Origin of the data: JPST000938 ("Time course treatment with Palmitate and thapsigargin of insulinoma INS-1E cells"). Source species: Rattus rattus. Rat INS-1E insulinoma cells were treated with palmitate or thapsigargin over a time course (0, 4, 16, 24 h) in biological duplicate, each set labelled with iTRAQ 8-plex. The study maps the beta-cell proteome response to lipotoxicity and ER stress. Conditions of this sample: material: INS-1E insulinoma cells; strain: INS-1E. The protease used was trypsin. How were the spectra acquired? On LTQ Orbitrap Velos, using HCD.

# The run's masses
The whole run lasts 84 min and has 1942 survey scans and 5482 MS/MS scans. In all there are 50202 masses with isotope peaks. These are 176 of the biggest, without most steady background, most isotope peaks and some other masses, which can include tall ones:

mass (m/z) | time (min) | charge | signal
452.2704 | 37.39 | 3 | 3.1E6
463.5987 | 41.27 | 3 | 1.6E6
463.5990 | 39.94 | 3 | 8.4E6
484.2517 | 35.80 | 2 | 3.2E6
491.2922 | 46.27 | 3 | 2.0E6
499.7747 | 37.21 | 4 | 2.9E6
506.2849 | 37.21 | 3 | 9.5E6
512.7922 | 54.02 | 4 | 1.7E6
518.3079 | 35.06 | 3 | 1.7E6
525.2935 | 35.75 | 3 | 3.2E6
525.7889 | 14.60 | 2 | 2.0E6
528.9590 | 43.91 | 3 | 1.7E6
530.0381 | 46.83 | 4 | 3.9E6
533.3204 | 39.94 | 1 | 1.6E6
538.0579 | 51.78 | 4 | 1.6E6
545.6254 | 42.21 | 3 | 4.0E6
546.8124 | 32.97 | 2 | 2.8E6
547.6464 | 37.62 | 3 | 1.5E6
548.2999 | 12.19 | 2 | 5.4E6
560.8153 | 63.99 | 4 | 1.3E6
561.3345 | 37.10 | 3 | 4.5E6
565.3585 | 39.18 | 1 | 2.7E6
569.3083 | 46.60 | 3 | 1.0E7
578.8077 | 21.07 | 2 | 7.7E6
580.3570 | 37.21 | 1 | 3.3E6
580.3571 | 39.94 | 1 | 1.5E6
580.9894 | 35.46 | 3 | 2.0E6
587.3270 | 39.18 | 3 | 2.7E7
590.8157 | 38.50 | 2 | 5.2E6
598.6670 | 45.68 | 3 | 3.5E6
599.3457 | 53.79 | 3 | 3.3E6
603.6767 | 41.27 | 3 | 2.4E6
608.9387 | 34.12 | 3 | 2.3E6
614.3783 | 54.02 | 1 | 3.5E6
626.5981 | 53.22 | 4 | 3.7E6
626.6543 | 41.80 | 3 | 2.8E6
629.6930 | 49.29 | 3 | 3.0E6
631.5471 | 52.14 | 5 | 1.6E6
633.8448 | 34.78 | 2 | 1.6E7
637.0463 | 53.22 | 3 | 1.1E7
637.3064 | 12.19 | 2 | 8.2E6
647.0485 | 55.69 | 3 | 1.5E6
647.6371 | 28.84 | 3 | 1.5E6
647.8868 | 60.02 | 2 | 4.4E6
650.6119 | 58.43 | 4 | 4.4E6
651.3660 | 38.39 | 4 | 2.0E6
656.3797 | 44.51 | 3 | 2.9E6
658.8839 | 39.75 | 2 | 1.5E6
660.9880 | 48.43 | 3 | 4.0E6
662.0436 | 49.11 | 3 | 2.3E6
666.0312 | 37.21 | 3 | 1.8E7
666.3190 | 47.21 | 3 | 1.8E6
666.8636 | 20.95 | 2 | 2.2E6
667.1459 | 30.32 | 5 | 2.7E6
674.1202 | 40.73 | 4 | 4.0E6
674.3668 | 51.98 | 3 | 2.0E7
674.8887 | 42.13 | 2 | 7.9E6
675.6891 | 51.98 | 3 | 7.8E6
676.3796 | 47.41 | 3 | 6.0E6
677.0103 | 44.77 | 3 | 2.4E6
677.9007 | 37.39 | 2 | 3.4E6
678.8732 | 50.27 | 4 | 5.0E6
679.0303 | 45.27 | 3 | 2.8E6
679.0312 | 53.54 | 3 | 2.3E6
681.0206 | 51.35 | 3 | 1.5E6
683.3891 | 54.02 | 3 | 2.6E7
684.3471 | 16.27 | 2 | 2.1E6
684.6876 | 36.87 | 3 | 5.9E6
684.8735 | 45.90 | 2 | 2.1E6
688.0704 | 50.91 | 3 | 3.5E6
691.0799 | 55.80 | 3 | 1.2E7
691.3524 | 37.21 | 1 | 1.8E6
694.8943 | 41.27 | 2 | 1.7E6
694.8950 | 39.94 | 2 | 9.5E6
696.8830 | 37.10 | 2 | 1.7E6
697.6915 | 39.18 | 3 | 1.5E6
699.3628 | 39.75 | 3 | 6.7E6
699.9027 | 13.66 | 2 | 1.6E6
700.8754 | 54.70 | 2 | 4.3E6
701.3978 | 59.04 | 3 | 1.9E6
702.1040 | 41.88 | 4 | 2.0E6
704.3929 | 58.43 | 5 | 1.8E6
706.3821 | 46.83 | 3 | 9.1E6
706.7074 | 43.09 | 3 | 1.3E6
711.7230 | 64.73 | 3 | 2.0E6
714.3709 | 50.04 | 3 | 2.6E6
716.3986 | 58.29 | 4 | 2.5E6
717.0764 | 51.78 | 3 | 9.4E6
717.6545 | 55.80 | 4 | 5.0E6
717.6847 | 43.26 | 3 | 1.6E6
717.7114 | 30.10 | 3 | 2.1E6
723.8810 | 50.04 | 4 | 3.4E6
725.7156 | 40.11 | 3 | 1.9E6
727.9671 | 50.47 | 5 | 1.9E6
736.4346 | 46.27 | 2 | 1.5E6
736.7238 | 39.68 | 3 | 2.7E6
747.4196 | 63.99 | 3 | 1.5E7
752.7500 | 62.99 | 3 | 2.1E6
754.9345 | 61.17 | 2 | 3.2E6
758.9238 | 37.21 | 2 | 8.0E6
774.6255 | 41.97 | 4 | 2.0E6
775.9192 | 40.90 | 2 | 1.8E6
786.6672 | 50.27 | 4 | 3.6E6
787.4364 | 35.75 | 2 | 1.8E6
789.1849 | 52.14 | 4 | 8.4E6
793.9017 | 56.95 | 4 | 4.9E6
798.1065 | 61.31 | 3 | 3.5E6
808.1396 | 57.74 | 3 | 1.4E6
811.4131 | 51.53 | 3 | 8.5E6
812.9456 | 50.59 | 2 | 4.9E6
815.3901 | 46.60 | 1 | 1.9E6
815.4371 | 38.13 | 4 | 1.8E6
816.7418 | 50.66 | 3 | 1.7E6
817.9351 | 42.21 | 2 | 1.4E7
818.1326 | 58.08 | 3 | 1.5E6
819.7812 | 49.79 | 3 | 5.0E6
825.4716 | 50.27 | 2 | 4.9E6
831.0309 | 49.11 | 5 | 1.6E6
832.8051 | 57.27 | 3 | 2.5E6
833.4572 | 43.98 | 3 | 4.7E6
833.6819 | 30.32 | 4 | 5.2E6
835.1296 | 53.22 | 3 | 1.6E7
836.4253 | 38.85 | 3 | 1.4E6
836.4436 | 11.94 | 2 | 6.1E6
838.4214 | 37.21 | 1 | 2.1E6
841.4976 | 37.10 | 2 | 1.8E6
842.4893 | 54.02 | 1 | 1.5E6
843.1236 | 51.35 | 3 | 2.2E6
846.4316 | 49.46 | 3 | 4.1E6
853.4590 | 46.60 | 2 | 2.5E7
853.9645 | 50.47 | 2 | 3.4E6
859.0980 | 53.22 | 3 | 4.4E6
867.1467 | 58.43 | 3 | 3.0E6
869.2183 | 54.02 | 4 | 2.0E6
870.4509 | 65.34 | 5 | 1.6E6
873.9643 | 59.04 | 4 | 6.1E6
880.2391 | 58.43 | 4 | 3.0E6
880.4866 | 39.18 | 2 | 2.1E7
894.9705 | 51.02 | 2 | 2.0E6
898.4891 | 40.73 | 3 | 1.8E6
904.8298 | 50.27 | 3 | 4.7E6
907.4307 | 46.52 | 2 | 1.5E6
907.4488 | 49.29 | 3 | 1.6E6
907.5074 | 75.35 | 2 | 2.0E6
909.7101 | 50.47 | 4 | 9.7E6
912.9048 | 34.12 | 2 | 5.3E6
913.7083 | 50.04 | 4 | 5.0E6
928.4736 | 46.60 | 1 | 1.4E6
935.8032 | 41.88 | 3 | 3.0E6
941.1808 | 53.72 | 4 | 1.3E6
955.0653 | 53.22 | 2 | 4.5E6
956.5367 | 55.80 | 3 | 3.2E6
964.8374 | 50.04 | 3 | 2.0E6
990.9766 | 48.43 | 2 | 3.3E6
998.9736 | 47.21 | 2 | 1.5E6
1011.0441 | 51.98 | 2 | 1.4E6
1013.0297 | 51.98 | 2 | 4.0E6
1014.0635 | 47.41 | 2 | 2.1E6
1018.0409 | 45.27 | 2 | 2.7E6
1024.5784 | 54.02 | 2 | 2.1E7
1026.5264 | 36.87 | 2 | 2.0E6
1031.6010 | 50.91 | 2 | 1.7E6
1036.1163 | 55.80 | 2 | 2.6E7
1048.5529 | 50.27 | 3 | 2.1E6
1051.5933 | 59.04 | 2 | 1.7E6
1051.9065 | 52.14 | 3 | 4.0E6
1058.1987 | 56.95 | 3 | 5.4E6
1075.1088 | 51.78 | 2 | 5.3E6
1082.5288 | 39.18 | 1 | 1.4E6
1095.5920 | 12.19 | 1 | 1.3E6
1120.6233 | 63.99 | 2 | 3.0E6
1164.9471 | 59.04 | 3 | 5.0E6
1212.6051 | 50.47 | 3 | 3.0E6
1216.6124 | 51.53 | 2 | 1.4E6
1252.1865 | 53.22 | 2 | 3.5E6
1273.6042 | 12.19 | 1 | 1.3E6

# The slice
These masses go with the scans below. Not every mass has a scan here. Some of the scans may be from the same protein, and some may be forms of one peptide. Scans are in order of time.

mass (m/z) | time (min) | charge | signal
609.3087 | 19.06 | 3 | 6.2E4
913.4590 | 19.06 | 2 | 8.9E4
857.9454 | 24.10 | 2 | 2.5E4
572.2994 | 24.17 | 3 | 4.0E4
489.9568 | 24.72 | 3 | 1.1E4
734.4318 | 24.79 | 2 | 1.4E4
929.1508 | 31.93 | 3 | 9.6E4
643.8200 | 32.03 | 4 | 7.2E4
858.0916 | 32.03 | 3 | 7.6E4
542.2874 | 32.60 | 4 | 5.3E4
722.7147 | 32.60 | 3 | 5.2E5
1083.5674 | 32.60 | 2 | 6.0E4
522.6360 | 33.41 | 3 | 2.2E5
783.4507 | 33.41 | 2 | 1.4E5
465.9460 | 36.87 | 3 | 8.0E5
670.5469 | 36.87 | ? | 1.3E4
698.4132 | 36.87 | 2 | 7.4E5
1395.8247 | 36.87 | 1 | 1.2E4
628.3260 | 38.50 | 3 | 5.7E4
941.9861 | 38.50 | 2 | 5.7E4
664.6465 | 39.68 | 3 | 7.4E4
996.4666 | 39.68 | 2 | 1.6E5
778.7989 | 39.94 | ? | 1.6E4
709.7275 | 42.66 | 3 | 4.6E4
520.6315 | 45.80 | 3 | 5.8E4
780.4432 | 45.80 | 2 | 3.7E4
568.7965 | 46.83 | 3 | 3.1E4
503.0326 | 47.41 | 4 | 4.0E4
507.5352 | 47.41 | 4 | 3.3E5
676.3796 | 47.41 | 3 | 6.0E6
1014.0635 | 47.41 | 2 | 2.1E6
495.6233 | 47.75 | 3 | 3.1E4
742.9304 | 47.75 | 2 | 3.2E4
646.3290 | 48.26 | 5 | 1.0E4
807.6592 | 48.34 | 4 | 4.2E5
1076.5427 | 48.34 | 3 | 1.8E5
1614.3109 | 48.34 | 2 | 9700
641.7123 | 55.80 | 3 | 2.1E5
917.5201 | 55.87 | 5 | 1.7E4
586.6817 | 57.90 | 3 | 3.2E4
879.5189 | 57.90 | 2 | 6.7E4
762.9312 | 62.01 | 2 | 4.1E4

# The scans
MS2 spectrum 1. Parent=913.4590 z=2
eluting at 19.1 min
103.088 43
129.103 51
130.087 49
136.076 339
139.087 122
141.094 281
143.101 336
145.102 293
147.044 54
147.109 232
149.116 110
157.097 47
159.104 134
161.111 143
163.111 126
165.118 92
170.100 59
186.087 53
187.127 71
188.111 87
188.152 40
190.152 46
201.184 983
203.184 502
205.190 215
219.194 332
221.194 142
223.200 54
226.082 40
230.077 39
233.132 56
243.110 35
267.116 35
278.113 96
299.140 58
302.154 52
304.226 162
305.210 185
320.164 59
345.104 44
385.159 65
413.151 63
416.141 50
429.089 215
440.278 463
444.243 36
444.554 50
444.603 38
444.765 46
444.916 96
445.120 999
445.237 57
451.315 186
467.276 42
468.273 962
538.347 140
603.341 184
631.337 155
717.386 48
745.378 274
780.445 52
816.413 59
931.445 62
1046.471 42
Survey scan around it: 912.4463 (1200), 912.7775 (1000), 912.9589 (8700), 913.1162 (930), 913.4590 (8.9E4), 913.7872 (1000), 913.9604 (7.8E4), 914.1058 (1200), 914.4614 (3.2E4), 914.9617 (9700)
Ion assignments: 468.273 (b(1)), 440.278 (a(1)), 136.076 (imm(Y)), 745.378 (b(3)), 451.315 (y(1)), 305.210 (tag ion), 603.341 (a(2)), 631.337 (b(2)), 538.347 (y(2)), 931.445 (b(5)), 816.413 (b(4)), 780.445 (y(4)), 416.141 (internal NADD), 717.386 (a(3)), 345.104 (internal DDN), 1046.471 (b(6))
Possible identities:
  (itraq8)-YYNADDNQSK(itraq8) - secure
Protein: Nuclear receptor coactivator 7 (Ncoa7, F1LWN1, Rattus norvegicus)

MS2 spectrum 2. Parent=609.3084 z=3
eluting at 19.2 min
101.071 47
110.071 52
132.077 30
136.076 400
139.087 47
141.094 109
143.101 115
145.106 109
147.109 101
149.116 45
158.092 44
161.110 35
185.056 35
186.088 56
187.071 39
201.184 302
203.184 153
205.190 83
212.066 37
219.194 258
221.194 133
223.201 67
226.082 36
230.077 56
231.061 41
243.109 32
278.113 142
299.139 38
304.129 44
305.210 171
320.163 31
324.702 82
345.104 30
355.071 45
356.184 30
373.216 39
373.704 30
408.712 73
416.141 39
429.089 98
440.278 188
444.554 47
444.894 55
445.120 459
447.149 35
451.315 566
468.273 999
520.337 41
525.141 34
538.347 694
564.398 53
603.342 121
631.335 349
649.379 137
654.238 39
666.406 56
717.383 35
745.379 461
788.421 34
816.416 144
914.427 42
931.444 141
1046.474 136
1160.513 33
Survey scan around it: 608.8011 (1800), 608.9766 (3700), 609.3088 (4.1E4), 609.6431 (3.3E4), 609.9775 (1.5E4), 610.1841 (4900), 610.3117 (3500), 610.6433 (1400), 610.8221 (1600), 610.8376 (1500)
Same neutral mass as scan 1, in a different charge state and at about the same time. Recurring here: that scan's b(1), b(2), b(3), b(4), b(5), b(6), y(1) and y(2).
Ion assignments: 468.273 (b(1)), 538.347 (y(2)), 451.315 (y(1)), 745.379 (b(3)), 136.076 (imm(Y)), 631.335 (b(2)), 440.278 (a(1)), 305.210 (tag ion), 816.416 (b(4)), 278.113 (internal YN), 931.444 (b(5)), 649.379 (y(3)-NH3), 1046.474 (b(6)), 603.342 (a(2)), 324.702 (y(3)-H2O++), 230.077 (internal DN), 186.088 (internal NA), 666.406 (y(3)), 101.071 (imm(Q)), 158.092 (internal NA-CO), 914.427 (b(5)-NH3), 231.061 (internal DD), 520.337 (y(2)-H2O), 187.071 (internal AD), 416.141 (internal NADD), 717.383 (a(3)), 788.421 (a(4)), 1160.513 (b(7)), 243.109 (internal NQ), 345.104 (internal DDN)
Possible identities:
  (itraq8)-YYNADDNQSK(itraq8) - secure
Protein: Nuclear receptor coactivator 7 (Ncoa7, F1LWN1, Rattus norvegicus)

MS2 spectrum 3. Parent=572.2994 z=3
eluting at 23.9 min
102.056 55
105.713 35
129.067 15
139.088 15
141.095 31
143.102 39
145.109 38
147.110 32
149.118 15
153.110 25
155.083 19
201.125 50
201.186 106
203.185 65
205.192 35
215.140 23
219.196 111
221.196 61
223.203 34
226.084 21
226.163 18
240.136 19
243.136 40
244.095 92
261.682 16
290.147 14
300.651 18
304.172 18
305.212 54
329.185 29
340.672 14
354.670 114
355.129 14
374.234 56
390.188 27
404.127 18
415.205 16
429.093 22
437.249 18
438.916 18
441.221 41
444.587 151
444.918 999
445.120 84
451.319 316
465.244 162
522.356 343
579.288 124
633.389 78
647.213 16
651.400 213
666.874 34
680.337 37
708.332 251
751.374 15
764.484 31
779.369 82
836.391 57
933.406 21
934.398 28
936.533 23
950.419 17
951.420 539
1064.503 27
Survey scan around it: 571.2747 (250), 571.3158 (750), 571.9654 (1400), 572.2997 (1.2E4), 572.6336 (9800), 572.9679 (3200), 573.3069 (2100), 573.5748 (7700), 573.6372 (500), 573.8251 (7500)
Ion assignments: 951.420 (b(6)), 522.356 (y(2)), 451.319 (y(1)), 708.332 (b(3)), 651.400 (y(3)), 465.244 (b(1)), 579.288 (b(2)), 244.095 (internal NE), 779.369 (b(4)), 633.389 (y(3)-H2O), 836.391 (b(5)), 374.234 (y(4)-NH3++), 102.056 (imm(E)), 305.212 (tag ion), 243.136 (internal IE), 680.337 (a(3)), 764.484 (y(4)), 934.398 (b(6)-NH3), 1064.503 (b(7)), 215.140 (internal IE-CO), 936.533 (y(6)), 226.084 (internal NE-H2O), 933.406 (b(6)-H2O), 437.249 (a(1)), 226.163 (y(1)++), 261.682 (y(2)++), 751.374 (a(4)), 129.067 (internal AG)
Possible identities:
  (itraq8)-C(cam)NEAGDIEAK(itraq8) - secure
Protein: Protein FRG1 (Frg1, A0A8I6AQH1, Rattus norvegicus)

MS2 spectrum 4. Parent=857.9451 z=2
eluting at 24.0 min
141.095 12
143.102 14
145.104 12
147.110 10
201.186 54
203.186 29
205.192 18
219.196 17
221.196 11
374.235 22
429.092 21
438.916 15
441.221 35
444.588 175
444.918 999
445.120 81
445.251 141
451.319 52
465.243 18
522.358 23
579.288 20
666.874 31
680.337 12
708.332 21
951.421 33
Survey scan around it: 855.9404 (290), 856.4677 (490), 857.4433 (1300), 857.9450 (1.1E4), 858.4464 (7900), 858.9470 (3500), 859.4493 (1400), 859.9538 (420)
The same neutral mass as scan 3, in a different charge state and at about the same time. Shared peaks include scan 3's b(1), b(2), b(3), b(6), y(1) and y(2).
Ion assignments: 451.319 (y(1)), 951.421 (b(6)), 522.358 (y(2)), 708.332 (b(3)), 579.288 (b(2)), 465.243 (b(1)), 680.337 (a(3))
Possible identities:
  (itraq8)-C(cam)NEAGDIEAK(itraq8) - probable
Protein: Protein FRG1 (Frg1, A0A8I6AQH1, Rattus norvegicus)

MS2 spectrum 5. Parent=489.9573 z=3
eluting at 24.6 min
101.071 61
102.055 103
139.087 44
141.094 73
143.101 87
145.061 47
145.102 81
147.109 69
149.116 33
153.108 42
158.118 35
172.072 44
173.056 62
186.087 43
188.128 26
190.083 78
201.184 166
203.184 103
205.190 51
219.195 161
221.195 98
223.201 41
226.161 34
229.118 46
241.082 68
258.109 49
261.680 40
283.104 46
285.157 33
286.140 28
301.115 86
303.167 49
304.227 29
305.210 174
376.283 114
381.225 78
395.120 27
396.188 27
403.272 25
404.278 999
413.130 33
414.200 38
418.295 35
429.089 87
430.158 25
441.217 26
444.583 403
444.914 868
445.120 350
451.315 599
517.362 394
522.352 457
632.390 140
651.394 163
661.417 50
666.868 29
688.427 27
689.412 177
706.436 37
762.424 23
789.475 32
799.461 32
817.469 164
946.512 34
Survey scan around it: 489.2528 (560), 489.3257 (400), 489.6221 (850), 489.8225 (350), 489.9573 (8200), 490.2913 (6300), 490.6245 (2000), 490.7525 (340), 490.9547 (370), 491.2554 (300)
Ion assignments: 404.278 (b(1)), 451.315 (y(1)), 522.352 (y(2)), 517.362 (b(2)), 689.412 (b(4)), 305.210 (tag ion), 817.469 (b(5)), 651.394 (y(3)), 632.390 (b(3)), 376.283 (a(1)), 102.055 (imm(E)), 301.115 (internal DGQ), 381.225 (y(4)-H2O++), 173.056 (internal DG), 101.071 (imm(Q)), 661.417 (a(4)), 258.109 (internal QE), 145.061 (internal DG-CO), 229.118 (internal LD), 186.087 (internal GQ), 261.680 (y(2)++), 414.200 (internal LDGQ), 946.512 (b(6)), 226.161 (y(1)++), 799.461 (b(5)-H2O), 789.475 (a(5)), 286.140 (internal LDG), 430.158 (internal DGQE), 762.424 (y(4)-NH3)
Possible identities:
  (itraq8)-VLDGQEAK(itraq8) - secure
Protein: Methylglutaconyl-CoA hydratase, mitochondrial (Auh, F1LU71, Rattus norvegicus)

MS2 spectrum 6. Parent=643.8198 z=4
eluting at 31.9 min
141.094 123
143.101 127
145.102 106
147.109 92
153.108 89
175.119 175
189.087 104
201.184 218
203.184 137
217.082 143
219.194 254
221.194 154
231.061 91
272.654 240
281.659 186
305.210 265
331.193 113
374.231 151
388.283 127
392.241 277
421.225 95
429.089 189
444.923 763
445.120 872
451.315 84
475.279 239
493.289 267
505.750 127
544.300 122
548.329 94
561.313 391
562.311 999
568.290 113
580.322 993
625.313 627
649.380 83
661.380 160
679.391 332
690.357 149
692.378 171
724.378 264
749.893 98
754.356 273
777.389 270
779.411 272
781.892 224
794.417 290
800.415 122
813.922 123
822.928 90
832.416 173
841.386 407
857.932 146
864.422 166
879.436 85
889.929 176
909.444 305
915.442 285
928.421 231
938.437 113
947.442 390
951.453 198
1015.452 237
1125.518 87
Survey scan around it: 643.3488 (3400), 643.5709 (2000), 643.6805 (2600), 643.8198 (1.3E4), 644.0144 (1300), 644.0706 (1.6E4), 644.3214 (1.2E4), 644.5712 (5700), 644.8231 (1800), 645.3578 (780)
Ion assignments: 562.311 (b(3)-H2O), 580.322 (b(3)), 625.313 (y(5)), 841.386 (y(7)), 561.313 (y(5)-CH4SO), 947.442 (y(14)++), 679.391 (b(4)), 909.444 (b(6)), 794.417 (b(5)), 915.442 (y(14)-CH4SO++), 392.241 (b(1)), 754.356 (y(6)), 779.411 (b(9)++), 777.389 (y(7)-CH4SO), 493.289 (b(2)), 305.210 (tag ion), 724.378 (y(10)++), 475.279 (b(2)-H2O), 1015.452 (y(9)), 928.421 (y(8)), 781.892 (y(11)++), 951.453 (y(9)-CH4SO), 889.929 (y(13)++), 175.119 (y(1)), 832.416 (y(12)++), 692.378 (y(10)-CH4SO++), 864.422 (y(8)-CH4SO), 661.380 (b(4)-H2O), 690.357 (y(6)-CH4SO), 857.932 (b(11)-NH3++), 217.082 (internal DT), 813.922 (b(10)-H2O++), 800.415 (y(12)-CH4SO++), 938.437 (y(14)-H2O++), 568.290 (y(4)), 189.087 (internal TS), 749.893 (y(11)-CH4SO++), 421.225 (y(3)), 548.329 (internal DK(itraq8)), 231.061 (internal DD), 822.928 (b(10)++), 1125.518 (b(8)), 649.380 (internal TDK(itraq8))
Possible identities:
  (itraq8)-STSVDDTDK(itraq8)SSSEGFM(ox)VR - secure
Protein: Cordon-bleu WH2 repeat protein-like 1 (Cobll1, A0ABK0LX00, Rattus norvegicus)

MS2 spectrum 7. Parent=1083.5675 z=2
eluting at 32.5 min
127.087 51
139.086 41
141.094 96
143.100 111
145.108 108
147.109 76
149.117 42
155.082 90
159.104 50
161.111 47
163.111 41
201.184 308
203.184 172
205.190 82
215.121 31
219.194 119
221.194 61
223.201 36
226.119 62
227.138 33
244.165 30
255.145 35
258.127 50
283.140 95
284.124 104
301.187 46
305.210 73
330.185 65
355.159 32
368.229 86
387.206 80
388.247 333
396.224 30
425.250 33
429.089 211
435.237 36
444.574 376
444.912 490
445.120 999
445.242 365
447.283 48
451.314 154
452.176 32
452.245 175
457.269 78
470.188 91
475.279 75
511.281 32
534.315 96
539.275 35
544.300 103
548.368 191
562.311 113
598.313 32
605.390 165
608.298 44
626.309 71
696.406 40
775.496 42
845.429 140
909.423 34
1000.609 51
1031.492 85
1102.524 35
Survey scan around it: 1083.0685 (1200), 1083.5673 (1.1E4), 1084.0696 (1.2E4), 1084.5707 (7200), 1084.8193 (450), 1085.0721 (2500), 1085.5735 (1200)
Ion assignments: 548.368 (y(2)), 452.245 (b(1)), 605.390 (y(3)), 451.314 (y(1)), 845.429 (b(6)-CH4SO), 562.311 (b(3)-CH4SO), 1031.492 (b(8)-CH4SO), 475.279 (b(2)-CH4SO), 305.210 (tag ion), 626.309 (b(3)), 1000.609 (y(8)), 608.298 (b(3)-H2O), 775.496 (y(5)), 1102.524 (b(9)-CH4SO), 539.275 (b(2)), 909.423 (b(6)), 511.281 (a(2)), 598.313 (a(3))
Possible identities:
  (itraq8)-M(ox)SSPADADAPGAGLGPK(itraq8) - probable
Protein: Vav guanine nucleotide exchange factor 2 (Vav2, A0ABK0LN59, Rattus norvegicus)

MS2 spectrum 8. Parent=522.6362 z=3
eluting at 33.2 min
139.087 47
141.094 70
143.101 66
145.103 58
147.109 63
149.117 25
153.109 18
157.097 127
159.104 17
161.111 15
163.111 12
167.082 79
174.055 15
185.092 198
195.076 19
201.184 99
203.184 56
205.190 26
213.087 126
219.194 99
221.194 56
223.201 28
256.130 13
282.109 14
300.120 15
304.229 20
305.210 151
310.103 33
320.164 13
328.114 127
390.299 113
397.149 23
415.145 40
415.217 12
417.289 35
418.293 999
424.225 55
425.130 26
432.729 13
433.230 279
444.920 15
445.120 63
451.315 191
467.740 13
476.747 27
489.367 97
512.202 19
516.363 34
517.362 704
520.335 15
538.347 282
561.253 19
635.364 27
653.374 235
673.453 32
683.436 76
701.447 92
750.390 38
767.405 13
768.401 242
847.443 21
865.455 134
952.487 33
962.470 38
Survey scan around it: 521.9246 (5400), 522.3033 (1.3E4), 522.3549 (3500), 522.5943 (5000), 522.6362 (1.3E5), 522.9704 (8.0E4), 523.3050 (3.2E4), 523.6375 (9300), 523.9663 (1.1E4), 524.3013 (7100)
Ion assignments: 418.293 (b(1)), 517.362 (b(2)), 538.347 (y(2)), 433.230 (y(5)++), 768.401 (y(4)), 653.374 (y(3)), 185.092 (internal PS), 451.315 (y(1)), 305.210 (tag ion), 865.455 (y(5)), 157.097 (internal PS-CO), 328.114 (internal PDD), 213.087 (internal PD), 390.299 (a(1)), 489.367 (a(2)), 701.447 (b(4)), 167.082 (internal PS-H2O), 683.436 (b(4)-H2O), 424.225 (y(5)-H2O++), 415.145 (internal SPDD), 750.390 (y(4)-H2O), 952.487 (y(6)), 673.453 (a(4)), 476.747 (y(6)++), 635.364 (y(3)-H2O), 847.443 (y(5)-H2O), 512.202 (internal PSPDD), 520.335 (y(2)-H2O), 300.120 (internal SPD), 282.109 (internal SPD-H2O), 467.740 (y(6)-H2O++)
Possible identities:
  (itraq8)-IVPSPDDSK(itraq8) - secure
Protein: Inositol polyphosphate-5-phosphatase F (Inpp5f, A0A8I5ZLP4, Rattus norvegicus)

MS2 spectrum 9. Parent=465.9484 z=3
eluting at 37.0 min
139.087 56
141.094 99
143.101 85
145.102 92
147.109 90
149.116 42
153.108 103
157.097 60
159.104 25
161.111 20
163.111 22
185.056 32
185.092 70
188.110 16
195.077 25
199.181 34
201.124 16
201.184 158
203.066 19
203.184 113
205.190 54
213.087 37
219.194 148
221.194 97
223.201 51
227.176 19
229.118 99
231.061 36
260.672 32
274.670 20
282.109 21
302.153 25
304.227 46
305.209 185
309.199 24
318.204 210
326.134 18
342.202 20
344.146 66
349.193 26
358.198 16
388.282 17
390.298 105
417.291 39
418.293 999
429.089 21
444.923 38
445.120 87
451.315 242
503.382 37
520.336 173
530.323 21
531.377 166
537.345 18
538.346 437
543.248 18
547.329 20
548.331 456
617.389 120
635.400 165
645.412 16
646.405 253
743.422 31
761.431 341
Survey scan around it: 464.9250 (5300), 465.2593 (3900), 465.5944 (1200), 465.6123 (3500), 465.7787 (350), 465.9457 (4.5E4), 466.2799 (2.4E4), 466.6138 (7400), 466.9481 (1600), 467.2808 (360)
Ion assignments: 418.293 (b(1)), 538.346 (y(2)), 761.431 (b(4)), 646.405 (b(3)), 451.315 (y(1)), 318.204 (y(3)++), 305.209 (tag ion), 520.336 (y(2)-H2O), 531.377 (b(2)), 635.400 (y(3)), 617.389 (y(3)-H2O), 390.298 (a(1)), 229.118 (internal LD), 185.092 (internal PS), 344.146 (internal LDD), 157.097 (internal PS-CO), 213.087 (internal DP), 503.382 (a(2)), 231.061 (internal DD), 260.672 (y(2)-H2O++), 743.422 (b(4)-H2O), 309.199 (y(3)-H2O++), 203.066 (internal DD-CO), 201.124 (internal LD-CO)
Possible identities:
  (itraq8)-LLDDPSK(itraq8) - secure
Protein: SWI/SNF-related matrix-associated actin-dependent regulator of chromatin subfamily D member 2 (Smarcd2, O54772, Rattus norvegicus)

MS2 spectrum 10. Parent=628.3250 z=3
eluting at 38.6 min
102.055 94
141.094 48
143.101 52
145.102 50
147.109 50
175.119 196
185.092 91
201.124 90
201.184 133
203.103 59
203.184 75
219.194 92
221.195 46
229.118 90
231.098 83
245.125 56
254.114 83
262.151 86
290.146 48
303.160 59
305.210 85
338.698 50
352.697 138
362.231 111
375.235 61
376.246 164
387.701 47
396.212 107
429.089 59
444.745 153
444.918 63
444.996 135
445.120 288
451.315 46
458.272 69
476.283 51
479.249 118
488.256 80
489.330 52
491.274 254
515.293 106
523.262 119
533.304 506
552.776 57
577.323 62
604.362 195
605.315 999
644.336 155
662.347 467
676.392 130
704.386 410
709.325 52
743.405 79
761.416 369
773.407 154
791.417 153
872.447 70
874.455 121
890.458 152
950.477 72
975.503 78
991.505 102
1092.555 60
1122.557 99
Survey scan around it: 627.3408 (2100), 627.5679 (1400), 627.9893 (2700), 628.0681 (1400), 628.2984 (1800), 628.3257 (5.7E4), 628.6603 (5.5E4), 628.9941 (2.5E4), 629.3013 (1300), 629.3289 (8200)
Ion assignments: 605.315 (b(3)), 533.304 (y(5)), 662.347 (y(6)), 704.386 (b(4)), 761.416 (y(7)), 491.274 (b(2)), 175.119 (y(1)), 644.336 (y(6)-H2O), 773.407 (b(5)-H2O), 791.417 (b(5)), 890.458 (y(8)), 676.392 (a(4)), 874.455 (b(6)-H2O), 362.231 (b(1)), 515.293 (y(5)-H2O), 991.505 (y(9)), 1122.557 (b(8)), 102.055 (imm(E)), 185.092 (internal TT-H2O), 201.124 (internal LS), 229.118 (internal EV), 262.151 (y(2)), 305.210 (tag ion), 231.098 (internal TE), 743.405 (y(7)-H2O), 975.503 (b(7)-H2O), 872.447 (y(8)-H2O), 458.272 (y(4)-H2O), 577.323 (a(3)), 375.235 (y(3)), 1092.555 (y(10)), 203.103 (internal TT), 245.125 (y(2)-NH3), 476.283 (y(4))
Possible identities:
  (itraq8)-GENVSTTEVEGTLSR - secure
Protein: Arachidonate--CoA ligase (Slc27a4, A6JTS4, Rattus norvegicus)

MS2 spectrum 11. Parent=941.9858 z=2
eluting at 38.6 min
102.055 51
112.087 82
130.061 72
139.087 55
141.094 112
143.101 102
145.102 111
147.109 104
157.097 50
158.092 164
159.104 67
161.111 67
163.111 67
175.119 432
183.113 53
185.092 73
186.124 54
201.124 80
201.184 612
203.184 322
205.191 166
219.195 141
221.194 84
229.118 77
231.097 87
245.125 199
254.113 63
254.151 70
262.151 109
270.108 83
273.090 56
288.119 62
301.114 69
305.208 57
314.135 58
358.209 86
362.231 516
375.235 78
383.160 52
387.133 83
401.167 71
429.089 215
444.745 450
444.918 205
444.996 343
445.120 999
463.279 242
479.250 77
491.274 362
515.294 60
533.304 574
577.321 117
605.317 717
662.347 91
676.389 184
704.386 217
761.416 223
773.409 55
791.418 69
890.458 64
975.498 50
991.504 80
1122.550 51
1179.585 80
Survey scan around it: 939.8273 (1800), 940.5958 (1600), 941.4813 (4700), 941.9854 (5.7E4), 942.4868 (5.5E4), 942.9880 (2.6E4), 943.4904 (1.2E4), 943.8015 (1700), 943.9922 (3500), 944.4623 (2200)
Same neutral mass as scan 10, in a different charge state and at about the same time. Shared peaks include scan 10's y(1), y(2), y(3), y(5), y(6), y(7), y(8) and y(9).
Ion assignments: 605.317 (b(3)), 533.304 (y(5)), 362.231 (b(1)), 175.119 (y(1)), 491.274 (b(2)), 463.279 (a(2)), 761.416 (y(7)), 704.386 (b(4)), 245.125 (y(2)-NH3), 676.389 (a(4)), 158.092 (y(1)-NH3), 577.321 (a(3)), 262.151 (y(2)), 662.347 (y(6)), 231.097 (internal TE), 358.209 (y(3)-NH3), 270.108 (internal EGT-H2O), 112.087 (imm(R-NH3)), 991.504 (y(9)), 201.124 (internal LS), 1179.585 (y(11)), 375.235 (y(3)), 229.118 (internal EV), 791.418 (b(5)), 890.458 (y(8)), 288.119 (internal EGT), 515.294 (y(5)-H2O), 305.208 (tag ion), 773.409 (b(5)-H2O), 183.113 (internal LS-H2O), 1122.550 (b(8)), 102.055 (imm(E)), 975.498 (b(7)-H2O)
Possible identities:
  (itraq8)-GENVSTTEVEGTLSR - secure
Protein: Arachidonate--CoA ligase (Slc27a4, A6JTS4, Rattus norvegicus)

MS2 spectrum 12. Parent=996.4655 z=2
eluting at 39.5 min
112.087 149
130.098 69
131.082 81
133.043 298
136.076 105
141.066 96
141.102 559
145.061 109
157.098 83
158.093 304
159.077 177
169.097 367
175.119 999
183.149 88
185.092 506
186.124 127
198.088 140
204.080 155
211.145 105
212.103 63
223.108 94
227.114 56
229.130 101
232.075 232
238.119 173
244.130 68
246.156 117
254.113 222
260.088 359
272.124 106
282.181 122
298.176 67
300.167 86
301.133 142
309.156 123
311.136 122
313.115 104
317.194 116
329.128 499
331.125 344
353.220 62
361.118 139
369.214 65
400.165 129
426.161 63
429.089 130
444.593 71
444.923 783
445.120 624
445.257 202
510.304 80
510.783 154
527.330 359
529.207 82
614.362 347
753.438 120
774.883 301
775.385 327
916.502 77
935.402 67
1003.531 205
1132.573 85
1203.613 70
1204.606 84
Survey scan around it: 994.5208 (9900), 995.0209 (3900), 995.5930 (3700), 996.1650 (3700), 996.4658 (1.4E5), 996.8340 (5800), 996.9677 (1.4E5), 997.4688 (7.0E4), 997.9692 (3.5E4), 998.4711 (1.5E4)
Ion assignments: 175.119 (y(1)), 185.092 (b(2)), 329.128 (internal PAC(cam)), 527.330 (y(5)), 260.088 (internal SGD), 614.362 (y(6)), 331.125 (internal ASGD), 775.385 (y(14)++ isotope), 158.093 (y(1)-NH3), 774.883 (y(14)++), 133.043 (imm(C(cam))), 254.113 (b(3)-H2O), 1003.531 (y(9)-NH3), 510.783 (y(9)++), 112.087 (imm(R-NH3)), 361.118 (internal C(cam)AE), 400.165 (internal PAC(cam)A), 282.181 (internal PLA), 311.136 (b(4)-H2O), 753.438 (y(7)-NH3), 246.156 (y(2)), 317.194 (y(3)), 272.124 (b(3)), 136.076 (imm(Y)), 229.130 (y(2)-NH3), 300.167 (y(3)-NH3), 1132.573 (y(10)-NH3), 1204.606 (y(11)-NH3 isotope), 157.098 (a(2)), 529.207 (internal PAC(cam)AE), 510.304 (y(5)-NH3), 916.502 (y(8)-NH3), 1203.613 (y(11)-NH3), 244.130 (a(3)), 298.176 (internal SPL), 369.214 (internal SPLA), 426.161 (b(5)-H2O), 353.220 (internal PLAA)
Possible identities:
  (ac)-AASGDPAC(cam)AESYRSPLAAR - secure
Protein: Adenylosuccinate lyase (Adsl, A6HSY1, Rattus norvegicus)

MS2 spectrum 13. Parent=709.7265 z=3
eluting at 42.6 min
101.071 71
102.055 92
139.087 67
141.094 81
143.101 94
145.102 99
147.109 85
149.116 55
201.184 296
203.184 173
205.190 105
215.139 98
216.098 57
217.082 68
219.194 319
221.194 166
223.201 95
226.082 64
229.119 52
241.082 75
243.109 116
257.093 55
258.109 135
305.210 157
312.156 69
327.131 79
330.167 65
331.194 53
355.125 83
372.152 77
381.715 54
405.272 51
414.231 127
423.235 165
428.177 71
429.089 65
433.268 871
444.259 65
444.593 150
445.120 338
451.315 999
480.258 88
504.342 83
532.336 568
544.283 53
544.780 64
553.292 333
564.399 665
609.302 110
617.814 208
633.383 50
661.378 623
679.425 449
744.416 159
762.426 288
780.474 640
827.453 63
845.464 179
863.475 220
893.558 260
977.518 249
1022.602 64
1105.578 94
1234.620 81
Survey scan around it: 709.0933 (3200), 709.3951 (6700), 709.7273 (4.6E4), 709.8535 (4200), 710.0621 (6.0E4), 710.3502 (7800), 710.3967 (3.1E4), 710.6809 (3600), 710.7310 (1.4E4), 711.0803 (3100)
Ion assignments: 451.315 (y(1)), 433.268 (b(1)), 564.399 (y(2)), 780.474 (y(4)), 661.378 (b(3)), 532.336 (b(2)), 679.425 (y(3)), 762.426 (b(4)), 893.558 (y(5)), 977.518 (b(6)), 863.475 (b(5)), 845.464 (b(5)-H2O), 744.416 (b(4)-H2O), 305.210 (tag ion), 258.109 (internal QE), 243.109 (internal NQ), 215.139 (internal LT), 1105.578 (b(7)), 102.055 (imm(E)), 504.342 (a(2)), 1234.620 (b(8)), 372.152 (internal NQE), 101.071 (imm(Q)), 312.156 (internal VET-H2O), 217.082 (internal TD), 330.167 (internal VET), 1022.602 (y(6)), 216.098 (internal TN), 229.119 (internal VE), 405.272 (a(1)), 633.383 (a(3))
Possible identities:
  (itraq8)-QVETTNQELTDLK(itraq8) - secure
Protein: A-kinase anchoring protein 9 (Akap9, A0A0G2K548, Rattus norvegicus)

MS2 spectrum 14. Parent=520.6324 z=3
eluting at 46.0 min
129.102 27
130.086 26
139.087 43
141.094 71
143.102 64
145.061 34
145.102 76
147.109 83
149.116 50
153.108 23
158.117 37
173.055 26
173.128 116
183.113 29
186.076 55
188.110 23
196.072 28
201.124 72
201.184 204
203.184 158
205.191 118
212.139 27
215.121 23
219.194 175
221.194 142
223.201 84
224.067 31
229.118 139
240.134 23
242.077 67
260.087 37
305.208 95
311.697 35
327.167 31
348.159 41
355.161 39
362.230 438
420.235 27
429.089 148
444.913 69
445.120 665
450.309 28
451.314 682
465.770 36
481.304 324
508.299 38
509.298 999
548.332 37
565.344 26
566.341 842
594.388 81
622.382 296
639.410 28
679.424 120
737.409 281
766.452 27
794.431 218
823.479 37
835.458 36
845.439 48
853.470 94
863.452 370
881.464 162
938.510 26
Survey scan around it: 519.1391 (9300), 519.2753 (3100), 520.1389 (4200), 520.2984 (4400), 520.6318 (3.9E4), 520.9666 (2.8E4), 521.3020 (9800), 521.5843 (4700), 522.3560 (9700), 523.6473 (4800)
Ion assignments: 509.298 (b(2)), 566.341 (y(2)), 451.314 (y(1)), 362.230 (b(1)), 863.452 (b(6)-H2O), 481.304 (a(2)), 622.382 (b(3)), 737.409 (b(4)), 794.431 (b(5)), 881.464 (b(6)), 229.118 (internal LD), 679.424 (y(3)), 173.128 (internal SL-CO), 305.208 (tag ion), 853.470 (a(6)), 594.388 (a(3)), 201.124 (internal SL), 242.077 (internal DGS-H2O), 823.479 (y(5)), 260.087 (internal DGS), 548.332 (y(2)-H2O), 145.061 (internal GS), 183.113 (internal SL-H2O), 766.452 (y(4)), 173.055 (internal DG), 938.510 (y(6))
Possible identities:
  (itraq8)-GFLDGSLDK(itraq8) - secure
Protein: Cytochrome P450 20A1 (Cyp20a1, Q6P7D4, Rattus norvegicus)

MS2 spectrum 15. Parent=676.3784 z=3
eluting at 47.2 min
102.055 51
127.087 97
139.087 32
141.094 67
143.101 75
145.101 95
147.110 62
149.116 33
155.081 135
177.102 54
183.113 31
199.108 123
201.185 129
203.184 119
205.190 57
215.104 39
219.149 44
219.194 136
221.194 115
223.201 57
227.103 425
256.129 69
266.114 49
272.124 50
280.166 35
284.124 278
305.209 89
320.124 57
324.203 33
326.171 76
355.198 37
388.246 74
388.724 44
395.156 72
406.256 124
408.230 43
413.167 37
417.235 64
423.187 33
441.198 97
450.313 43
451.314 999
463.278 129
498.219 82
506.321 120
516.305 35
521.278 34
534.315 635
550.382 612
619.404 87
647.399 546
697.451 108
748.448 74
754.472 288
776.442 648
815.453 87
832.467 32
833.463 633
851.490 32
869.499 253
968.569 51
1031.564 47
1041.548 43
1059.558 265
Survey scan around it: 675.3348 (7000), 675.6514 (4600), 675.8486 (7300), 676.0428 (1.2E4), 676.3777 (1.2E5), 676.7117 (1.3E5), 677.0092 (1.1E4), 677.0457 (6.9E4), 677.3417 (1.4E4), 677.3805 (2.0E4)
Ion assignments: 451.314 (y(1)), 776.442 (b(5)), 534.315 (b(3)), 833.463 (b(6)), 550.382 (y(2)), 647.399 (b(4)), 227.103 (internal PE), 754.472 (y(4)), 284.124 (internal EGP), 1059.558 (b(8)), 869.499 (y(5)), 155.081 (internal GP), 463.278 (b(2)), 406.256 (b(1)), 199.108 (internal PE-CO), 506.321 (a(3)), 697.451 (y(3)), 127.087 (internal GP-CO), 441.198 (internal PEVD), 305.209 (tag ion), 815.453 (b(6)-H2O), 619.404 (a(4)), 498.219 (internal PEVDG), 326.171 (internal PEV), 748.448 (a(5)), 320.124 (internal DGF), 968.569 (y(6)), 102.055 (imm(E)), 272.124 (internal VDG), 266.114 (internal EGP-H2O), 1031.564 (a(8)), 1041.548 (b(8)-H2O), 215.104 (internal VD), 413.167 (internal EGPE), 516.305 (b(3)-H2O), 851.490 (y(5)-H2O)
Possible identities:
  (itraq8)-TGALEGPEVDGFVK(itraq8) - secure
Protein: Secretagogin (Scgn, Q6R556, Rattus norvegicus)

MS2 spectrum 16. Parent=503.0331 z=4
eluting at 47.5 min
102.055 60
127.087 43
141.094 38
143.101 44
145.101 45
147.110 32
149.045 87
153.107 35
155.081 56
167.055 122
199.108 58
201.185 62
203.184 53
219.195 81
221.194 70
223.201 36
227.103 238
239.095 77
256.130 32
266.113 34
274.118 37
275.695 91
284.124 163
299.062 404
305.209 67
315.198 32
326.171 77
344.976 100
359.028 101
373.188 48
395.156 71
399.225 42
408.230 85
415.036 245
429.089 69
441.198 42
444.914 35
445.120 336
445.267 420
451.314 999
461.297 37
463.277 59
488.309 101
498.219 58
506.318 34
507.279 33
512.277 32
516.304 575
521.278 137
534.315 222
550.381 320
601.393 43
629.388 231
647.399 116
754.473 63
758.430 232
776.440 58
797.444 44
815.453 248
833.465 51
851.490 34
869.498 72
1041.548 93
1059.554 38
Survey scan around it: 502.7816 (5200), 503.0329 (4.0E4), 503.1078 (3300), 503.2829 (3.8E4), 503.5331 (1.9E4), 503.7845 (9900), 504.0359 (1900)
Ion assignments: no ion series assigned
Possible identities: unidentified

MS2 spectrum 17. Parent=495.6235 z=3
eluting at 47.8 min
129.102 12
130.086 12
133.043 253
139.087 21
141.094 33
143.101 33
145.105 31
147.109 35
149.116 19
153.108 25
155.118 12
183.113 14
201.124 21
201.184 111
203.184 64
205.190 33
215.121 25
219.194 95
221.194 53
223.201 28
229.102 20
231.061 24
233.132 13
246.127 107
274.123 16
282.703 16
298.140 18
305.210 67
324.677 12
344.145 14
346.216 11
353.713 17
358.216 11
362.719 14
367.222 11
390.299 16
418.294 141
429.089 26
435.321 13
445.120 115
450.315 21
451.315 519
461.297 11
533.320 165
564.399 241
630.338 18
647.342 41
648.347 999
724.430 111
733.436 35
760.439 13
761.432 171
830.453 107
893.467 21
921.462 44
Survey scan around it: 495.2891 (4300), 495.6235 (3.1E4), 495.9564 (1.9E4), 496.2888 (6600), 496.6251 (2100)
Ion assignments: 648.347 (b(3)), 451.315 (y(1)), 133.043 (imm(C(cam))), 564.399 (y(2)), 761.432 (b(4)), 533.320 (b(2)), 418.294 (b(1)), 724.430 (y(3)), 246.127 (internal IC(cam)-CO), 305.210 (tag ion), 921.462 (b(5)), 733.436 (a(4)), 231.061 (internal DD), 893.467 (a(5)), 630.338 (b(3)-H2O), 274.123 (internal IC(cam)), 390.299 (a(1)), 282.703 (y(2)++), 362.719 (y(3)++), 344.145 (internal DDI)
Possible identities:
  (itraq8)-LDDIC(cam)LK(itraq8) - secure
Protein: Calmodulin-regulated spectrin-associated protein 1 (Camsap1, D3Z8E6, Rattus norvegicus)

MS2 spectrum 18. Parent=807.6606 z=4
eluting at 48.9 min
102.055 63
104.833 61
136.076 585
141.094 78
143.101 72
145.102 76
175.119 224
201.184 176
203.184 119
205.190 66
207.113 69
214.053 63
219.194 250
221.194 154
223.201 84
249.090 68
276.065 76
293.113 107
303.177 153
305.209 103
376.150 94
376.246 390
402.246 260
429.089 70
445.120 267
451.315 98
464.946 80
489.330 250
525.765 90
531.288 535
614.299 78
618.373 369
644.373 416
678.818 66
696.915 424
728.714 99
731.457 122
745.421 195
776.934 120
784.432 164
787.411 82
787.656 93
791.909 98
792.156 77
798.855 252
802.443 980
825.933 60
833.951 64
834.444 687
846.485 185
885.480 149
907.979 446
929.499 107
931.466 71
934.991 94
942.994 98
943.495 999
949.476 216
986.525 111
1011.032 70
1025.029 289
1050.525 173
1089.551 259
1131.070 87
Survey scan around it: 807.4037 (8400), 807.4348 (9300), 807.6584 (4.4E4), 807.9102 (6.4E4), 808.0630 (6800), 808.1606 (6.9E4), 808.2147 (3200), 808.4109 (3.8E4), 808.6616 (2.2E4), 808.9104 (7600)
Ion assignments: 943.495 (b(11)++), 802.443 (y(7)), 834.444 (b(9)++), 136.076 (imm(Y)), 531.288 (y(4)), 907.979 (b(10)++), 696.915 (b(7)++), 644.373 (y(5)), 376.246 (b(1)), 618.373 (b(3)), 1025.029 (b(12)++), 402.246 (y(3)), 1089.551 (b(13)++), 489.330 (b(2)), 175.119 (y(1)), 949.476 (y(8)), 745.421 (y(6)), 846.485 (b(5)), 1050.525 (y(9)), 784.432 (y(7)-H2O), 303.177 (y(2)), 885.480 (y(8)-CH4SO), 731.457 (b(4)), 776.934 (b(8)++), 986.525 (y(9)-CH4SO), 293.113 (internal YE), 305.209 (tag ion), 934.991 (b(11)-NH3++), 525.765 (y(9)++), 1131.070 (b(14)-H2O++), 276.065 (internal C(cam)D), 931.466 (y(8)-H2O), 249.090 (internal TM(ox)), 102.055 (imm(E)), 825.933 (b(9)-NH3++)
Possible identities:
  (itraq8)-AIEIDNK(itraq8)C(cam)DFAYETM(ox)GTIEVQR - secure
Protein: Mitochondrial import receptor subunit TOM70 (Tomm70, Q75Q39, Rattus norvegicus)

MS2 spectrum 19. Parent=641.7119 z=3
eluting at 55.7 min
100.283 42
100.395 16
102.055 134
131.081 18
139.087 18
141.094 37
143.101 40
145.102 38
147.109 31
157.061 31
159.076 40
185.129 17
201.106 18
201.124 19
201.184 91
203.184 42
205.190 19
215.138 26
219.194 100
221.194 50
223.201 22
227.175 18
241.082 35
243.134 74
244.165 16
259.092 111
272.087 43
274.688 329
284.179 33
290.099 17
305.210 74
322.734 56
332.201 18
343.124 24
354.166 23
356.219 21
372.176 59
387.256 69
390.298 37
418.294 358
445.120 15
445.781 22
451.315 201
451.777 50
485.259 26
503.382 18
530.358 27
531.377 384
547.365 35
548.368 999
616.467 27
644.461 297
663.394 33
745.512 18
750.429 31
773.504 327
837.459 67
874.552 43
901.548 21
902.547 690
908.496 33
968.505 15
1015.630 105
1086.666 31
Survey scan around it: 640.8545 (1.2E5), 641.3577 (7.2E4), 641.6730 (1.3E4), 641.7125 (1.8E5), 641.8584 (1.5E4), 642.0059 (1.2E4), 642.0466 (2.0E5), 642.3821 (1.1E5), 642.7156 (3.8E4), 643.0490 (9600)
Ion assignments: 548.368 (y(2)), 902.547 (b(5)), 531.377 (b(2)), 418.294 (b(1)), 274.688 (y(2)++), 773.504 (b(4)), 644.461 (b(3)), 451.315 (y(1)), 102.055 (imm(E)), 259.092 (internal EE), 1015.630 (b(6)), 243.134 (internal LE), 305.210 (tag ion), 837.459 (y(5)), 372.176 (internal LEE), 874.552 (a(5)), 272.087 (internal SSD-H2O), 159.076 (internal AS), 390.298 (a(1)), 241.082 (internal EE-H2O), 908.496 (y(6)), 663.394 (y(3)), 1086.666 (b(7)), 750.429 (y(4)), 530.358 (y(2)-H2O), 616.467 (a(3)), 215.138 (internal LE-CO), 485.259 (internal LLEE), 354.166 (internal LEE-H2O), 356.219 (internal LLE), 332.201 (y(3)++), 227.175 (internal LL), 745.512 (a(4)), 131.081 (internal AS-CO), 503.382 (a(2)), 290.099 (internal SSD), 185.129 (internal LA)
Possible identities:
  (itraq8)-ILLEELASSDPK(itraq8) - secure
Protein: [histone H3]-dimethyl-L-lysine(36) demethylase (Kdm2a, A6HYX1, Rattus norvegicus)

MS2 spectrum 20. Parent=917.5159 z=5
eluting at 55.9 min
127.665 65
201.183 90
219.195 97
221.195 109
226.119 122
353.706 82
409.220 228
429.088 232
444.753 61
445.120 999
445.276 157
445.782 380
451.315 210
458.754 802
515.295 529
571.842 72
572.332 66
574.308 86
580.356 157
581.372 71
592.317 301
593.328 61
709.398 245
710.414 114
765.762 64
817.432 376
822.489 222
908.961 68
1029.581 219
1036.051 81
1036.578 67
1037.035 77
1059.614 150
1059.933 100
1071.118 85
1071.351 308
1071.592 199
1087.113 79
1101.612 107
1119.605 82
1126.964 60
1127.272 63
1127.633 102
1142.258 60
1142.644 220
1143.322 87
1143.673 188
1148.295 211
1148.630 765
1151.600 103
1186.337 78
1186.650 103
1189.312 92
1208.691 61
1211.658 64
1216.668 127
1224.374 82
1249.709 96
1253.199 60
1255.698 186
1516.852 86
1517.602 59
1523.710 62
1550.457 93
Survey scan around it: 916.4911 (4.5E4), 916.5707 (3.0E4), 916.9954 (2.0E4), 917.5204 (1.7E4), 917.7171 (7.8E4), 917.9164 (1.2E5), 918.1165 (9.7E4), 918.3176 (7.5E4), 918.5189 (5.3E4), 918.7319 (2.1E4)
Ion assignments: 817.432 (b(5)), 592.317 (b(3)), 709.398 (y(3)), 822.489 (y(4)), 1029.581 (b(7)), 451.315 (y(1)), 580.356 (y(2)), 710.414 (y(3) isotope), 574.308 (b(3)-H2O), 593.328 (b(3) isotope)
Possible identities:
  (itraq8)-ESAPQVLLPEEEK(itraq8)IIVEETK(itraq8)SNGQTVIEEK(itraq8) - probable
Protein: Rho guanine nucleotide exchange factor 7 (Arhgef7, O55043, Rattus norvegicus)

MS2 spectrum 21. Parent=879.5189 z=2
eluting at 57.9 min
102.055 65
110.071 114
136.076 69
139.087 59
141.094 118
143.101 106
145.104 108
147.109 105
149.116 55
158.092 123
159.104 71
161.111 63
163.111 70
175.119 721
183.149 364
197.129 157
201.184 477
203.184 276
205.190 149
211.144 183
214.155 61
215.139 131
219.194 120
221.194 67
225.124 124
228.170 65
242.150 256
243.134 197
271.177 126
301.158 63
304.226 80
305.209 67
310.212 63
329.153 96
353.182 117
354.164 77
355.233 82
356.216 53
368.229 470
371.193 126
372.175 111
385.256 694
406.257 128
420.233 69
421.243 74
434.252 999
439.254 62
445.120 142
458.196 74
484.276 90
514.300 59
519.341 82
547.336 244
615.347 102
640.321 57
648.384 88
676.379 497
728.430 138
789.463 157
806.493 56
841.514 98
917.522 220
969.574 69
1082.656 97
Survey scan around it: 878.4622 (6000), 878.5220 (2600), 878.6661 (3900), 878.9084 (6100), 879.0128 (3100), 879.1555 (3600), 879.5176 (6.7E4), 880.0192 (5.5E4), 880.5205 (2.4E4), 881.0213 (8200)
Ion assignments: 434.252 (b(1)), 175.119 (y(1)), 385.256 (y(3)), 676.379 (b(3)), 368.229 (y(3)-NH3), 183.149 (internal PI-CO), 242.150 (internal LQ), 547.336 (b(2)), 917.522 (b(5)), 243.134 (internal LE), 211.144 (internal PI), 197.129 (internal LT-H2O), 789.463 (b(4)), 728.430 (y(6)), 215.139 (internal LT), 406.257 (a(1)), 271.177 (y(2)-NH3), 371.193 (internal ELQ), 225.124 (internal LE-H2O), 158.092 (y(1)-NH3), 353.182 (internal ELQ-H2O), 615.347 (y(5)), 841.514 (y(7)), 1082.656 (y(9)), 484.276 (internal LELQ), 648.384 (a(3)), 355.233 (internal LQI), 519.341 (a(2)), 969.574 (y(8)), 305.209 (tag ion), 102.055 (imm(E)), 214.155 (internal LQ-CO), 514.300 (y(4)), 356.216 (internal LEL)
Possible identities:
  (itraq8)-ELELQILTEPIR - secure
Protein: Rho guanine nucleotide exchange factor 7 (Arhgef7, O55043, Rattus norvegicus)

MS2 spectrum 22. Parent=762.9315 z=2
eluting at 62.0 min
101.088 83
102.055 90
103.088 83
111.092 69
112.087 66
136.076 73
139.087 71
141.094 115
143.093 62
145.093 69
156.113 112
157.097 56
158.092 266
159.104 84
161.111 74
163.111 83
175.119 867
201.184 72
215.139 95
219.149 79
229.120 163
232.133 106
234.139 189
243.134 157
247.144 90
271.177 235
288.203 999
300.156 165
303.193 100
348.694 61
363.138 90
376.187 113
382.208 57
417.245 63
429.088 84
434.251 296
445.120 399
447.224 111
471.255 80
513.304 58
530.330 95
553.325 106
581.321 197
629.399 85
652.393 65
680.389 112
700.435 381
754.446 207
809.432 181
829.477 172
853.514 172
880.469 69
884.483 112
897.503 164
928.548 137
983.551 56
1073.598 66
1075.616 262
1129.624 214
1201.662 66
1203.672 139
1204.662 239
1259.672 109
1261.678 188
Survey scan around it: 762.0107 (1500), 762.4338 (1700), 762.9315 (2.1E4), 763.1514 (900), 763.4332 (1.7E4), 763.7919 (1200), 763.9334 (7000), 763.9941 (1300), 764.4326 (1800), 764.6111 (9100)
Ion assignments: no ion series assigned
Possible identities: no confident match

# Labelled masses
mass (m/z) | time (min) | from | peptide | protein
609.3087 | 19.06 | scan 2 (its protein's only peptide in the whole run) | (itraq8)-YYNADDNQSK(itraq8) | Ncoa7 (rests on one peptide)
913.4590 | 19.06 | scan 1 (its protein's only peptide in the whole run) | (itraq8)-YYNADDNQSK(itraq8) | Ncoa7 (rests on one peptide)
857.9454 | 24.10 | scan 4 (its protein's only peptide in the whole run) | (itraq8)-C(cam)NEAGDIEAK(itraq8) | Frg1 (rests on one peptide)
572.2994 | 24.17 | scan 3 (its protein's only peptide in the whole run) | (itraq8)-C(cam)NEAGDIEAK(itraq8) | Frg1 (rests on one peptide)
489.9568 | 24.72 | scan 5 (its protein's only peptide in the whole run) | (itraq8)-VLDGQEAK(itraq8) | Auh (rests on one peptide)
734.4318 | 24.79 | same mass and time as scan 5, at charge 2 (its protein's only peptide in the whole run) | (itraq8)-VLDGQEAK(itraq8) | Auh (rests on one peptide)
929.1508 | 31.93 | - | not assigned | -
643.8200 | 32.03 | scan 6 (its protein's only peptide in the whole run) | (itraq8)-STSVDDTDK(itraq8)SSSEGFM(ox)VR | Cobll1 (rests on one peptide)
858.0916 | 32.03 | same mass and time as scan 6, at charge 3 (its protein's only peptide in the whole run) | (itraq8)-STSVDDTDK(itraq8)SSSEGFM(ox)VR | Cobll1 (rests on one peptide)
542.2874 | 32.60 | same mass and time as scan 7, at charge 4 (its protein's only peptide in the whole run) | (itraq8)-M(ox)SSPADADAPGAGLGPK(itraq8) | Vav2 (rests on one peptide)
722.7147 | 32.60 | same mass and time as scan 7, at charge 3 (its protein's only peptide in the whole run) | (itraq8)-M(ox)SSPADADAPGAGLGPK(itraq8) | Vav2 (rests on one peptide)
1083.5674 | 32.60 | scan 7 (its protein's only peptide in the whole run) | (itraq8)-M(ox)SSPADADAPGAGLGPK(itraq8) | Vav2 (rests on one peptide)
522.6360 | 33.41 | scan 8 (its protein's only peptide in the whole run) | (itraq8)-IVPSPDDSK(itraq8) | Inpp5f (rests on one peptide)
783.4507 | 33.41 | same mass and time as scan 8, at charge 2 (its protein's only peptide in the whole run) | (itraq8)-IVPSPDDSK(itraq8) | Inpp5f (rests on one peptide)
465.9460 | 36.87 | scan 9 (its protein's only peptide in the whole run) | (itraq8)-LLDDPSK(itraq8) | Smarcd2 (rests on one peptide)
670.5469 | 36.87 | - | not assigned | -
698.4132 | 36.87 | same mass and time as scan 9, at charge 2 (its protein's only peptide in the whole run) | (itraq8)-LLDDPSK(itraq8) | Smarcd2 (rests on one peptide)
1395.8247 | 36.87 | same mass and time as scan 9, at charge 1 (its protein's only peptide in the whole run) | (itraq8)-LLDDPSK(itraq8) | Smarcd2 (rests on one peptide)
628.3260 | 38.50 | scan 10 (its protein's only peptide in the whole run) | (itraq8)-GENVSTTEVEGTLSR | Slc27a4 (rests on one peptide)
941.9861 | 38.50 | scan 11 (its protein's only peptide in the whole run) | (itraq8)-GENVSTTEVEGTLSR | Slc27a4 (rests on one peptide)
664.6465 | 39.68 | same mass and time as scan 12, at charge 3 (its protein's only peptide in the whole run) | (ac)-AASGDPAC(cam)AESYRSPLAAR | Adsl (rests on one peptide)
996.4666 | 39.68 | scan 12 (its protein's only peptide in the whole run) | (ac)-AASGDPAC(cam)AESYRSPLAAR | Adsl (rests on one peptide)
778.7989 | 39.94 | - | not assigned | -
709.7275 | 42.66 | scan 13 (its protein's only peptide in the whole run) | (itraq8)-QVETTNQELTDLK(itraq8) | Akap9 (rests on one peptide)
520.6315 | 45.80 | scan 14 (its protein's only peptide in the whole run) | (itraq8)-GFLDGSLDK(itraq8) | Cyp20a1 (rests on one peptide)
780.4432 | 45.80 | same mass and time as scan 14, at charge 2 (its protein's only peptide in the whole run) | (itraq8)-GFLDGSLDK(itraq8) | Cyp20a1 (rests on one peptide)
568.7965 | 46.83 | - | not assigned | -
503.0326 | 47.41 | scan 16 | not assigned | -
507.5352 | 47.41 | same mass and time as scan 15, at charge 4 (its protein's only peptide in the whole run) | (itraq8)-TGALEGPEVDGFVK(itraq8) | Scgn (rests on one peptide)
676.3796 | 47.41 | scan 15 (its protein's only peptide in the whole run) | (itraq8)-TGALEGPEVDGFVK(itraq8) | Scgn (rests on one peptide)
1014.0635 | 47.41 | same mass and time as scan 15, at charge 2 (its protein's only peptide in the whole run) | (itraq8)-TGALEGPEVDGFVK(itraq8) | Scgn (rests on one peptide)
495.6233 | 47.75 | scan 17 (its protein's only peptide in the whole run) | (itraq8)-LDDIC(cam)LK(itraq8) | Camsap1 (rests on one peptide)
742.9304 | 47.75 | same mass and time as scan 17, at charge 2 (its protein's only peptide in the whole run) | (itraq8)-LDDIC(cam)LK(itraq8) | Camsap1 (rests on one peptide)
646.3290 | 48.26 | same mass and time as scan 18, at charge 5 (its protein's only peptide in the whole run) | (itraq8)-AIEIDNK(itraq8)C(cam)DFAYETM(ox)GTIEVQR | Tomm70 (rests on one peptide)
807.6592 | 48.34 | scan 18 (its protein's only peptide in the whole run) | (itraq8)-AIEIDNK(itraq8)C(cam)DFAYETM(ox)GTIEVQR | Tomm70 (rests on one peptide)
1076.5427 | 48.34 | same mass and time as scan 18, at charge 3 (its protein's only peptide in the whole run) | (itraq8)-AIEIDNK(itraq8)C(cam)DFAYETM(ox)GTIEVQR | Tomm70 (rests on one peptide)
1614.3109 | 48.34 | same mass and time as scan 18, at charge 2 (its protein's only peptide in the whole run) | (itraq8)-AIEIDNK(itraq8)C(cam)DFAYETM(ox)GTIEVQR | Tomm70 (rests on one peptide)
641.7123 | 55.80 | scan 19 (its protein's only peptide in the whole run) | (itraq8)-ILLEELASSDPK(itraq8) | Kdm2a (rests on one peptide)
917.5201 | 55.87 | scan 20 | (itraq8)-ESAPQVLLPEEEK(itraq8)IIVEETK(itraq8)SNGQTVIEEK(itraq8) | Arhgef7
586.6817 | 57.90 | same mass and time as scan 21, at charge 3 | (itraq8)-ELELQILTEPIR | Arhgef7
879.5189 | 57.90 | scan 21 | (itraq8)-ELELQILTEPIR | Arhgef7
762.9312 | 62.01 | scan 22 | not assigned | -

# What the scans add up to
- Scans 20 and 21: 2 peptides of Rho guanine nucleotide exchange factor 7 (Arhgef7, O55043, Rattus norvegicus). These scans cover residues 278-289 and 559-588 of its 646 residues.